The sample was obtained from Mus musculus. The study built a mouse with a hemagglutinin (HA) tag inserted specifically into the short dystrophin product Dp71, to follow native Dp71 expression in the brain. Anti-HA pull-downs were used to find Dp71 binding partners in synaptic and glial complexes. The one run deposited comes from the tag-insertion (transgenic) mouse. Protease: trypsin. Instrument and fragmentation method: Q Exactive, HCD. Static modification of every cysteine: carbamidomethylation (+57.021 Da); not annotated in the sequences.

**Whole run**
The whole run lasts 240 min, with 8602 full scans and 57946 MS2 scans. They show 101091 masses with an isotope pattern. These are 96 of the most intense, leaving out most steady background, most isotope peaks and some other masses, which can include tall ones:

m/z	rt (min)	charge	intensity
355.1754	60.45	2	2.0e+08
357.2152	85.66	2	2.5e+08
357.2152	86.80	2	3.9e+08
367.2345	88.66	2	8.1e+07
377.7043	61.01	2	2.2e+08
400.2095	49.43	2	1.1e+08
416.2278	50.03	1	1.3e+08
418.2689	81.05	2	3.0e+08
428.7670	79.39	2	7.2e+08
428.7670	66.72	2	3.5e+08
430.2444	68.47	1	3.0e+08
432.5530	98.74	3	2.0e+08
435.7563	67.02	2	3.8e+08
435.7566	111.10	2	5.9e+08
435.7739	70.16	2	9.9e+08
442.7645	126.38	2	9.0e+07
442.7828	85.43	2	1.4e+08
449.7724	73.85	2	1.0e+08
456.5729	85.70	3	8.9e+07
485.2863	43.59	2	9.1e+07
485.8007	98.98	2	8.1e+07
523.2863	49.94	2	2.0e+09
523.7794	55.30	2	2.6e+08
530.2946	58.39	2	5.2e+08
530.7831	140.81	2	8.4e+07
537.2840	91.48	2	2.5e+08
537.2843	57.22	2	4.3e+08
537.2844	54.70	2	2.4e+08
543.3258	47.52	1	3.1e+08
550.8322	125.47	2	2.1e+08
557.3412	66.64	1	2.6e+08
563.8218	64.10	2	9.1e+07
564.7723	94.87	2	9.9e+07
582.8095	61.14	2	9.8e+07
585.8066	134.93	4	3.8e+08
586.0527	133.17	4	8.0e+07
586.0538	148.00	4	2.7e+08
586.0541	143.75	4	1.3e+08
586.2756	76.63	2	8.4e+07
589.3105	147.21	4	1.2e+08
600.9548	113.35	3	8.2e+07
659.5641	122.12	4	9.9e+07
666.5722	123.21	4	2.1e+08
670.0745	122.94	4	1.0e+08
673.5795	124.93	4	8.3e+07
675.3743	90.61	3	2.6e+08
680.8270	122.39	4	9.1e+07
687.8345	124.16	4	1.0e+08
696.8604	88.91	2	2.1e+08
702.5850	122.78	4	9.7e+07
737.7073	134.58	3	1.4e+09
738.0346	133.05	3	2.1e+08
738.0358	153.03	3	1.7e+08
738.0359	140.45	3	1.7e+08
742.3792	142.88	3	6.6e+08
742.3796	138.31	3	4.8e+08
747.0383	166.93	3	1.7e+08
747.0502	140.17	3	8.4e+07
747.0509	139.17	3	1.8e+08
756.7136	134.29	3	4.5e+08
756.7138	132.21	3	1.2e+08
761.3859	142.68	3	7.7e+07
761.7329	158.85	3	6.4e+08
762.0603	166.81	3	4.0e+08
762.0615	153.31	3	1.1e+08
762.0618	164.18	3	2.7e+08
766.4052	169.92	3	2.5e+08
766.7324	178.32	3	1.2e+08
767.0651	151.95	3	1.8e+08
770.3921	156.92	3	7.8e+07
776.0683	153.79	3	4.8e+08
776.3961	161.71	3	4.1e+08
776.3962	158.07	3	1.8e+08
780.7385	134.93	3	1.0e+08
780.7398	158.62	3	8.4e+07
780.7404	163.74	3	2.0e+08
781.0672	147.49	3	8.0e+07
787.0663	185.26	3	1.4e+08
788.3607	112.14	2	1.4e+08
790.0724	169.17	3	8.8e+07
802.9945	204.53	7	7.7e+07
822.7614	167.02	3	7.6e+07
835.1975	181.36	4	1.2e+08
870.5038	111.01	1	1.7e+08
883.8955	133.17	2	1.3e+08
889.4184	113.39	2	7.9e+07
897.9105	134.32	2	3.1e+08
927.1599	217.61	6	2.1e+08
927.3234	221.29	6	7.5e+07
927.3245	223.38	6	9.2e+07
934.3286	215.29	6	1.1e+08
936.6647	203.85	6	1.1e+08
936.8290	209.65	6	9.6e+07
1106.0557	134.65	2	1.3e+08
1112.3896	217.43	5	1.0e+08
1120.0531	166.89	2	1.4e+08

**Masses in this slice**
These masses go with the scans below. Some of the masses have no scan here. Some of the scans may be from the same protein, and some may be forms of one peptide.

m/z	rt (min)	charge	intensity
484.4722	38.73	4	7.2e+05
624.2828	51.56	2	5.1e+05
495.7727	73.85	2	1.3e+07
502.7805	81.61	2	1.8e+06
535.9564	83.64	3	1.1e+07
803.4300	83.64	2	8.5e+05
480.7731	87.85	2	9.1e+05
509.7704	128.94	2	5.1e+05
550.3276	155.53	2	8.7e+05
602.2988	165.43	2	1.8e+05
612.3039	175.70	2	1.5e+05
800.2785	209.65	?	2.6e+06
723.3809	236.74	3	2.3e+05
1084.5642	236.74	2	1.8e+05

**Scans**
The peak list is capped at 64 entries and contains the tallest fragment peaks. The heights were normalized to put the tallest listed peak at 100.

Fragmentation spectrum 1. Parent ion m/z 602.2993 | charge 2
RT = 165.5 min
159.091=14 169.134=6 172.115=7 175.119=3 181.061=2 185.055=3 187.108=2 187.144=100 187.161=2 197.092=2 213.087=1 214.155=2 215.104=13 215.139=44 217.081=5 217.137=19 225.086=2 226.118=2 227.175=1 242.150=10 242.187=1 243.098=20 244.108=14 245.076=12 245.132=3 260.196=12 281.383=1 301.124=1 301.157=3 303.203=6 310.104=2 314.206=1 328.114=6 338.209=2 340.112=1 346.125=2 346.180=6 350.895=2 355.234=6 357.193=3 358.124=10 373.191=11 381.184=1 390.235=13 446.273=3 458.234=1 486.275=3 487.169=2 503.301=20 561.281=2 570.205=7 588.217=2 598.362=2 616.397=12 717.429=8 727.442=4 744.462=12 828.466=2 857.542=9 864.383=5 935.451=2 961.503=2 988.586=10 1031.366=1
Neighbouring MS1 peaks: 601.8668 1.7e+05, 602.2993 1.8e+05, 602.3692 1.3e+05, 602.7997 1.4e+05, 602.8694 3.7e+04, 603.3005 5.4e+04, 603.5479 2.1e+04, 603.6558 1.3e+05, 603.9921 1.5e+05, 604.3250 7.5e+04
Explained peaks: immonium W at 159.091 | a(2) at 215.104 | b(2)-H2O at 225.086 | y(2)-H2O at 242.187 | b(2) at 243.098 | y(2) at 260.196 | DET-H2O internal at 328.114 | b(3)-H2O at 340.112 | DET internal at 346.125 | IGW internal at 357.193 | b(3) at 358.124 | y(3) at 446.273 | y(4)-NH3 at 486.275 | b(4) at 487.169 | y(4) at 503.301 | b(5)-H2O at 570.205 | b(5) at 588.217 | y(6) at 717.429 | y(7)-H2O at 828.466 | y(8) at 961.503
Match: [+27.9949]-DVDETIGWIK
Confidence: 0.90
Next best: none in contention
Source protein: Spectrin alpha chain, non-erythrocytic 1 (Sptan1, P16546)

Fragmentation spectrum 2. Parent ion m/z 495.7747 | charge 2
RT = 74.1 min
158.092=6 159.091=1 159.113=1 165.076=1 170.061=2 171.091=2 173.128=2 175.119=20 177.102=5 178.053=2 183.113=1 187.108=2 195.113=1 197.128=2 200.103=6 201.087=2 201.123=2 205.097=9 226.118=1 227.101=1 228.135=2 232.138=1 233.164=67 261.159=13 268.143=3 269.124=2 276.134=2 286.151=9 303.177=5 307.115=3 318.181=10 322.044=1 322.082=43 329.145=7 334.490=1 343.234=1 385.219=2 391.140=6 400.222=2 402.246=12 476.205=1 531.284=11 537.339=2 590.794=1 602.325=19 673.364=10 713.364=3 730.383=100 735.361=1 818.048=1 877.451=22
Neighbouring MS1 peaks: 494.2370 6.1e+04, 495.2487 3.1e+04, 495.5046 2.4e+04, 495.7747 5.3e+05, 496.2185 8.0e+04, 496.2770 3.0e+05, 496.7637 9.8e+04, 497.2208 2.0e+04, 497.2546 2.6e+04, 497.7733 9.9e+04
Explained peaks: y(1)-NH3 at 158.092 | y(1) at 175.119 | FG-CO internal at 177.102 | GAA internal at 200.103 | AE internal at 201.087 | FG internal at 205.097 | VQ internal at 228.135 | a(2) at 233.164 | b(2) at 261.159 | FGA internal at 276.134 | y(2)-NH3 at 286.151 | y(2) at 303.177 | b(3) at 318.181 | GAAE internal at 329.145 | y(3)-NH3 at 385.219 | y(3) at 402.246 | y(4) at 531.284 | y(5) at 602.325 | y(6) at 673.364 | y(7)-NH3 at 713.364 | y(7) at 730.383 | y(8) at 877.451
Match: LFGAAEVQR
Confidence: 0.99
Next best: none in contention
Source protein: Spectrin alpha chain, non-erythrocytic 1 (Sptan1, P16546)

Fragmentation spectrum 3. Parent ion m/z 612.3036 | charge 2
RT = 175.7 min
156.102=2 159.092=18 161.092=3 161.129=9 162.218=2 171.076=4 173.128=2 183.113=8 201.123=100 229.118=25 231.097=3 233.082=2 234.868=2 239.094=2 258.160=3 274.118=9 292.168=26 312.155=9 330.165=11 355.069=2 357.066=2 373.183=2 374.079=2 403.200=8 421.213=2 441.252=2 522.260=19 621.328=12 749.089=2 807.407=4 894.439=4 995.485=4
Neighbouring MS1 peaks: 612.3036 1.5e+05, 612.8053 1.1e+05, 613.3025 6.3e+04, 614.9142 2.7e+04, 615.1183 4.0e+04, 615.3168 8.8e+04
Explained peaks: no assignments
Match: no confident match

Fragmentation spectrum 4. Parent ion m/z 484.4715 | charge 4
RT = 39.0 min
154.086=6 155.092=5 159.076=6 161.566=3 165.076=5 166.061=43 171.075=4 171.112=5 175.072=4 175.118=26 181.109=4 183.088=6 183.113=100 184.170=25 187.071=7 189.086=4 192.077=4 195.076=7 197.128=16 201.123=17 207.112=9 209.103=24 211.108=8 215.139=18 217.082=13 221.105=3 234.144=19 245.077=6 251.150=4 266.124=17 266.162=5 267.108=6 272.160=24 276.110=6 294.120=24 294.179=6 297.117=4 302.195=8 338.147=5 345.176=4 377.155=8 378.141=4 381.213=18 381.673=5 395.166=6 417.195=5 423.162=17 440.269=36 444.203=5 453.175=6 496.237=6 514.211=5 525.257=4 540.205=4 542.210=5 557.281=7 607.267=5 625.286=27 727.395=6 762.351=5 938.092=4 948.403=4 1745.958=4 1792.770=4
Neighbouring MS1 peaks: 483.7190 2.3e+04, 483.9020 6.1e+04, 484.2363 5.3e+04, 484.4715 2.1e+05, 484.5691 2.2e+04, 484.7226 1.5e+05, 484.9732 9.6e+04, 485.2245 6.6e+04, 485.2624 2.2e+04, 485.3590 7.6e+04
Explained peaks: b(1) at 166.061 | a(2) at 266.124 | b(2)-H2O at 276.110 | b(2) at 294.120 | y(2) at 294.179 | AHE internal at 338.147 | y(3) at 381.213 | y(6)++ at 381.673 | a(3) at 395.166 | y(7)++ at 417.195 | b(3) at 423.162 | DAHE internal at 453.175 | y(4) at 496.237 | b(4)-H2O at 542.210 | y(5)-H2O at 607.267 | y(5) at 625.286 | y(6) at 762.351 | y(8) at 948.403
Match: [+27.9949]-HQEHKGEIDAHEDSFK
Confidence: 0.80
Next best: something unlisted, 0.20
Source protein: Spectrin alpha chain, non-erythrocytic 1 (Sptan1, P16546), if the peptide is right

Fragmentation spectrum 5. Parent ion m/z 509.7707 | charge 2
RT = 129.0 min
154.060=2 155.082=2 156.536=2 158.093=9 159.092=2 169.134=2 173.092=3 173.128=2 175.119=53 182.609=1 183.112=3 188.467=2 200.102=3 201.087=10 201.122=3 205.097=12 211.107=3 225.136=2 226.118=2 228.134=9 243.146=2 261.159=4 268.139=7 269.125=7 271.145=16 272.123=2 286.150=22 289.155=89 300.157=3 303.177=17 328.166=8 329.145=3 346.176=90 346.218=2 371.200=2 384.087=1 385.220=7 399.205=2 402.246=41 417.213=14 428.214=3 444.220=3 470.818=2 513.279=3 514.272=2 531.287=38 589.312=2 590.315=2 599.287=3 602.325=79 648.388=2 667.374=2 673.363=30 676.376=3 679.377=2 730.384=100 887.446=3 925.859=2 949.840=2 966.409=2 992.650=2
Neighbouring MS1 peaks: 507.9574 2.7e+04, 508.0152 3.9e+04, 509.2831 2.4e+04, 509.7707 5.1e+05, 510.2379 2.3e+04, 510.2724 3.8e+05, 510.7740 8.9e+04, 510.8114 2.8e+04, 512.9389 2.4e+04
Against scan 2, the neutral mass is about 27.99 Da heavier. Shared peaks include scan 2's y(1), y(2), y(3), y(4), y(5), y(6) and y(7). Shifted by that mass: scan 2's b(2) to 289.155, b(3) to 346.176.
Explained peaks: y(1)-NH3 at 158.093 | AE-CO internal at 173.092 | y(1) at 175.119 | GAA internal at 200.102 | AE internal at 201.087 | FG internal at 205.097 | VQ internal at 228.134 | a(2) at 261.159 | b(2)-H2O at 271.145 | AAE internal at 272.123 | y(2)-NH3 at 286.150 | b(2) at 289.155 | AEV internal at 300.157 | y(2) at 303.177 | b(3)-H2O at 328.166 | GAAE internal at 329.145 | b(3) at 346.176 | y(3)-NH3 at 385.220 | b(4)-H2O at 399.205 | y(3) at 402.246 | b(4) at 417.213 | AEVQ internal at 428.214 | y(4)-H2O at 513.279 | y(4) at 531.287 | b(6)-H2O at 599.287 | y(5) at 602.325 | y(6) at 673.363 | y(7) at 730.384
Match: [+27.9949]-LFGAAEVQR
Confidence: 0.85
Next best: something unlisted, 0.15
Source protein: Spectrin alpha chain, non-erythrocytic 1 (Sptan1, P16546)

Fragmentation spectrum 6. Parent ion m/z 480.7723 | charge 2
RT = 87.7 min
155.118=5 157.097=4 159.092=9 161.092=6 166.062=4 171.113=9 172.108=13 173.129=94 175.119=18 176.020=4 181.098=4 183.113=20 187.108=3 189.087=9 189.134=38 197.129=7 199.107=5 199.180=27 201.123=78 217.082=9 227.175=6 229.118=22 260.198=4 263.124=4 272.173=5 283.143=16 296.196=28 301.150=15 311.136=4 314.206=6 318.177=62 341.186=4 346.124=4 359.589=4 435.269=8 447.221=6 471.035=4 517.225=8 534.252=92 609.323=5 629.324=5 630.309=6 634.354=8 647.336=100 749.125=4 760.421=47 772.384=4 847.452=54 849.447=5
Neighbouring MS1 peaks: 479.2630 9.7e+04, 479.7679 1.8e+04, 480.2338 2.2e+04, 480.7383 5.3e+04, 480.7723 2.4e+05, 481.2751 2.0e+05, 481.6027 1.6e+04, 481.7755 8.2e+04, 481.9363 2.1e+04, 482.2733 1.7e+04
Explained peaks: a(2) at 173.129 | y(1) at 175.119 | b(2)-H2O at 183.113 | SE-CO internal at 189.087 | IL-CO internal at 199.180 | b(2) at 201.123 | SE internal at 217.082 | IL internal at 227.175 | b(3)-H2O at 296.196 | y(2)-NH3 at 301.150 | b(3) at 314.206 | y(2) at 318.177 | y(3) at 447.221 | y(4)-NH3 at 517.225 | y(4) at 534.252 | y(5)-H2O at 629.324 | y(5)-NH3 at 630.309 | y(5) at 647.336 | y(6) at 760.421 | y(7) at 847.452
Match: LSILSEE[+14.0157]R
Confidence: 0.55
Next best: LSILSEER[+14.0157], 0.35
The doubt is over which residue is modified.
Source protein: Spectrin alpha chain, non-erythrocytic 1 (Sptan1, P16546)

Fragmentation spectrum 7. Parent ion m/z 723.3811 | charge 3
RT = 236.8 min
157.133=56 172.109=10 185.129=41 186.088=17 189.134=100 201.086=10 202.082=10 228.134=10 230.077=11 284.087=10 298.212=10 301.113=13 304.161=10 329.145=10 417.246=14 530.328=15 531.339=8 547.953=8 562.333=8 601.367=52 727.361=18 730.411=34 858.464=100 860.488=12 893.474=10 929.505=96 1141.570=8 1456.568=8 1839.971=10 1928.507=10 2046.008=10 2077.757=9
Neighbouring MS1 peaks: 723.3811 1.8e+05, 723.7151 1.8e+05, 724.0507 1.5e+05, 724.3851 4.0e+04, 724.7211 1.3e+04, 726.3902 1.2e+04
Explained peaks: a(2) at 157.133 | y(1)-NH3 at 172.109 | b(2) at 185.129 | NA internal at 186.088 | y(1) at 189.134 | AE internal at 201.086 | ND-CO internal at 202.082 | IN internal at 228.134 | ND internal at 230.077 | b(3) at 298.212 | NAD internal at 301.113 | y(2) at 304.161 | NDV internal at 329.145 | y(3) at 417.246 | y(4) at 530.328 | y(5) at 601.367 | b(7) at 727.361 | y(6) at 730.411 | y(8) at 858.464 | b(9)-H2O at 893.474 | y(9) at 929.505
Match: ALINADELANDVAGAEALLDR[+14.0157]
Confidence: 0.85
Next best: something unlisted, 0.15
Source protein: Spectrin alpha chain, non-erythrocytic 1 (Sptan1, P16546)

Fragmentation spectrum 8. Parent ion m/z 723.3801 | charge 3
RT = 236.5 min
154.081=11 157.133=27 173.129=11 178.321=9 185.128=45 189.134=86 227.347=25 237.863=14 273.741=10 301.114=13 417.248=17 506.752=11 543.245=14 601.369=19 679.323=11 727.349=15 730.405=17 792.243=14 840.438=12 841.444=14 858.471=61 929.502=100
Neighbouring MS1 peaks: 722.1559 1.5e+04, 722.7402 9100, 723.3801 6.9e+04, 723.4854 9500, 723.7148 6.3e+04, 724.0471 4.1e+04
Explained peaks: a(2) at 157.133 | b(2) at 185.128 | y(1) at 189.134 | NAD internal at 301.114 | y(3) at 417.248 | y(5) at 601.369 | b(7) at 727.349 | y(6) at 730.405 | b(8) at 840.438 | y(8)-NH3 at 841.444 | y(8) at 858.471 | y(9) at 929.502
Match: ALINADELANDVAGAEALLDR[+14.0157]
Confidence: 0.35
Next best: something unlisted, 0.65
Source protein: Spectrin alpha chain, non-erythrocytic 1 (Sptan1, P16546), if the peptide is right

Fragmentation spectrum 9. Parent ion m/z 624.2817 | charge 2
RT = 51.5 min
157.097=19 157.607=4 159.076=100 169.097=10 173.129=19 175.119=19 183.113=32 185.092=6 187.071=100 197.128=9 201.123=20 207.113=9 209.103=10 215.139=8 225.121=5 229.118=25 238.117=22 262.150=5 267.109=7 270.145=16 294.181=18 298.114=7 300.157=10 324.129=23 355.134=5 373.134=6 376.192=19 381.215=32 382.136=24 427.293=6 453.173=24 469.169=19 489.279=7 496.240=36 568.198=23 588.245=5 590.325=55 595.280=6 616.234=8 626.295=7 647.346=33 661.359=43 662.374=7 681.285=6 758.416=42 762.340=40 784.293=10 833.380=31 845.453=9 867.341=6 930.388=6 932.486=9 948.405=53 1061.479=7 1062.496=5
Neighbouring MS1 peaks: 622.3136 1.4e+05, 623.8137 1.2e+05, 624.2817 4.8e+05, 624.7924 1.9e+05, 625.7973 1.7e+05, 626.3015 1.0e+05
Explained peaks: a(2) at 159.076 | b(2) at 187.071 | ID-CO internal at 201.123 | AH internal at 209.103 | ID internal at 229.118 | HE internal at 267.109 | y(2) at 294.181 | b(3) at 300.157 | DAH internal at 324.129 | y(3) at 381.215 | HED internal at 382.136 | DAHE internal at 453.173 | HEDS internal at 469.169 | y(4) at 496.240 | y(6) at 762.340 | y(7) at 833.380 | b(8) at 867.341 | y(8)-H2O at 930.388 | y(8) at 948.405 | y(9) at 1061.479
Match: GEIDAHEDSFK
Confidence: 0.99
Next best: none in contention
Source protein: Spectrin alpha chain, non-erythrocytic 1 (Sptan1, P16546)

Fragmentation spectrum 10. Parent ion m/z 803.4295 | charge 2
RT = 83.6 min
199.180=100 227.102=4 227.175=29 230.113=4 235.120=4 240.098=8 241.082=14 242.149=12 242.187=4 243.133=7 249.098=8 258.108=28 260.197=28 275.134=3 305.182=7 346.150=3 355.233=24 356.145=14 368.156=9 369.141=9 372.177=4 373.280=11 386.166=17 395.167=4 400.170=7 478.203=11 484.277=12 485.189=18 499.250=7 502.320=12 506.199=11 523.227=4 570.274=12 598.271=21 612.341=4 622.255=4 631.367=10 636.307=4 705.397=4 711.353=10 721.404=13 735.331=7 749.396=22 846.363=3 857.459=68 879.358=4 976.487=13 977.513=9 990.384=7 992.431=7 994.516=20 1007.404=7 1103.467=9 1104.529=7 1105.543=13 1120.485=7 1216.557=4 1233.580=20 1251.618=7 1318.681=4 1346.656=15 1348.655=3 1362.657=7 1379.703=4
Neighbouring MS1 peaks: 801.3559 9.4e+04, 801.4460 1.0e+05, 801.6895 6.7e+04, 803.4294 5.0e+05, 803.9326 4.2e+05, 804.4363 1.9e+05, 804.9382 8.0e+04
Explained peaks: a(2) at 199.180 | PE internal at 227.102 | b(2) at 227.175 | QE-CO internal at 230.113 | HP internal at 235.120 | QE-H2O internal at 240.098 | IQ internal at 242.149 | y(2)-H2O at 242.187 | EL internal at 243.133 | QE internal at 258.108 | y(2) at 260.197 | b(3) at 355.233 | PEE internal at 356.145 | QEQ-H2O internal at 368.156 | EEL internal at 372.177 | y(3) at 373.280 | QEQ internal at 386.166 | EQH internal at 395.167 | b(4) at 484.277 | PEEE internal at 485.189 | IQEQ internal at 499.250 | y(4) at 502.320 | QEQH internal at 523.227 | PEEEL internal at 598.271 | b(5) at 612.341 | y(5) at 631.367 | PEEELI internal at 711.353 | b(6) at 749.396 | y(7) at 857.459 | y(8) at 994.516 | b(9) at 1104.529 | y(9)-NH3 at 1105.543 | b(10)-NH3 at 1216.557 | b(10) at 1233.580 | y(10) at 1251.618 | b(11) at 1346.656 | y(11)-NH3 at 1362.657
Match: LIQEQHPEEELIK
Confidence: 0.99
Next best: none in contention
Source protein: Spectrin alpha chain, non-erythrocytic 1 (Sptan1, P16546)

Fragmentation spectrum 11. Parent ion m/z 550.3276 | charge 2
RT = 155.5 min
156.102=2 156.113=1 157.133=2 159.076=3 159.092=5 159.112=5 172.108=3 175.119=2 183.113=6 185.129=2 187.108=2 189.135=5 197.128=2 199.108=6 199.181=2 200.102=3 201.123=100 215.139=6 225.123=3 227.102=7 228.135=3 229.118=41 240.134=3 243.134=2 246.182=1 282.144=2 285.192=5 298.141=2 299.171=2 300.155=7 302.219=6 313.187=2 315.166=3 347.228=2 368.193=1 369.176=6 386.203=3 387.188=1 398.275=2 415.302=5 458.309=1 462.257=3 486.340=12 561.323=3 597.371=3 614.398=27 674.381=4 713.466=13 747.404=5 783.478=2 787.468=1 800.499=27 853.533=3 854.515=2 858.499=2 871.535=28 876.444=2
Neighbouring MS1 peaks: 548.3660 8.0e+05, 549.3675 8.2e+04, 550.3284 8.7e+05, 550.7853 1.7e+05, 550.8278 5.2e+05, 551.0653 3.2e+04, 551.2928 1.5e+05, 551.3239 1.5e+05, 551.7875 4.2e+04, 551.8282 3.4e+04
Explained peaks: LA-CO internal at 157.133 | AS internal at 159.076 | SV-CO internal at 159.112 | y(1)-NH3 at 172.108 | LA internal at 185.129 | SV internal at 187.108 | y(1) at 189.135 | QA internal at 200.102 | a(2) at 201.123 | VQ internal at 228.135 | b(2) at 229.118 | b(3)-H2O at 282.144 | y(2)-NH3 at 285.192 | VQA internal at 299.171 | b(3) at 300.155 | y(2) at 302.219 | QAL internal at 313.187 | SVQ internal at 315.166 | b(4)-H2O at 369.176 | ASVQ internal at 386.203 | b(4) at 387.188 | y(3)-NH3 at 398.275 | y(3) at 415.302 | y(4) at 486.340 | y(5)-NH3 at 597.371 | y(5) at 614.398 | y(6) at 713.466 | y(7)-NH3 at 783.478 | y(7) at 800.499 | y(8)-H2O at 853.533 | y(8)-NH3 at 854.515 | y(8) at 871.535
Match: DLASVQALLR[+14.0157]
Confidence: 0.90
Next best: none in contention
Source protein: Spectrin alpha chain, non-erythrocytic 1 (Sptan1, P16546)

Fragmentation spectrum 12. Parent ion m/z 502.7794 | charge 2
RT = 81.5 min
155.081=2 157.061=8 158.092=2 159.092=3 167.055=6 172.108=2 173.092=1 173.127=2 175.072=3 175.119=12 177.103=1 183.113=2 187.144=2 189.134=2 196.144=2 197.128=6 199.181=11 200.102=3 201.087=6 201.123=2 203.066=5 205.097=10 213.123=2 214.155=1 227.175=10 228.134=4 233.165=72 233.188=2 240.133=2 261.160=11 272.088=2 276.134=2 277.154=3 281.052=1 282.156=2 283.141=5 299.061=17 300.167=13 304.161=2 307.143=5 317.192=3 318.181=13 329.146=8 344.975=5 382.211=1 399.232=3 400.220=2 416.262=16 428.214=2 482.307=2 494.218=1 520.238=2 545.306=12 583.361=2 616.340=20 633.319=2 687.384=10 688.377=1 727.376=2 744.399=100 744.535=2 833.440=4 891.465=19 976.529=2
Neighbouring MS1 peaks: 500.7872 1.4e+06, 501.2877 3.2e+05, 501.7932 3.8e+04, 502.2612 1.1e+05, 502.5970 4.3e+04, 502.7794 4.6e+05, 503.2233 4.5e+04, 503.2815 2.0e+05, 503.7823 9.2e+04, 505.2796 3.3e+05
Relative to scan 2, this peptide measures about 14.01 Da heavier. Shared peaks include scan 2's b(2) and b(3). Shifted by that mass: scan 2's y(1) to 189.134, y(2) to 317.192, y(3) to 416.262, y(4) to 545.306, y(5) to 616.340.
Explained peaks: y(1)-NH3 at 172.108 | AE-CO internal at 173.092 | FG-CO internal at 177.103 | y(1) at 189.134 | GAA internal at 200.102 | AE internal at 201.087 | FG internal at 205.097 | VQ internal at 228.134 | a(2) at 233.165 | b(2) at 261.160 | FGA internal at 276.134 | b(3)-H2O at 300.167 | y(2) at 317.192 | b(3) at 318.181 | GAAE internal at 329.146 | y(3)-NH3 at 399.232 | y(3) at 416.262 | AEVQ internal at 428.214 | y(4) at 545.306 | y(5) at 616.340 | y(6) at 687.384 | y(7)-NH3 at 727.376 | y(7) at 744.399 | y(8) at 891.465
Match: LFGAAEVQR[+14.0157]
Confidence: 0.85
Next best: something unlisted, 0.15
Source protein: Spectrin alpha chain, non-erythrocytic 1 (Sptan1, P16546)

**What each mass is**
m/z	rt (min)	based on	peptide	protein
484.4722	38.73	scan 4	[+27.9949]-HQEHKGEIDAHEDSFK (uncertain)	Sptan1, if the peptide is right
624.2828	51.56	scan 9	GEIDAHEDSFK	Sptan1
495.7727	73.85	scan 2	LFGAAEVQR	Sptan1
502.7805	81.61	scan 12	LFGAAEVQR[+14.0157]	Sptan1
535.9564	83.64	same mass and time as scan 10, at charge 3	LIQEQHPEEELIK	Sptan1
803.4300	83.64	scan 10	LIQEQHPEEELIK	Sptan1
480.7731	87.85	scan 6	LSILSEE[+14.0157]R (site uncertain)	Sptan1
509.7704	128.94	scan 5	[+27.9949]-LFGAAEVQR	Sptan1
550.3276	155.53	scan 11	DLASVQALLR[+14.0157]	Sptan1
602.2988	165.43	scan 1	[+27.9949]-DVDETIGWIK	Sptan1
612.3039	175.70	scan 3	no label	-
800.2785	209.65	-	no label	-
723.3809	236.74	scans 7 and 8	ALINADELANDVAGAEALLDR[+14.0157]	Sptan1
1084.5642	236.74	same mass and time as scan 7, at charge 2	ALINADELANDVAGAEALLDR[+14.0157]	Sptan1

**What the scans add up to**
- Scans 1, 2, 5, 6, 7, 9, 10, 11 and 12: 7 peptides of Spectrin alpha chain, non-erythrocytic 1 (Sptan1, P16546). These scans cover residues 215-227, 251-259, 263-272, 286-295, 382-402, 408-418 and 442-449 of its 2472 residues. Scans 4 and 8 may belong here too.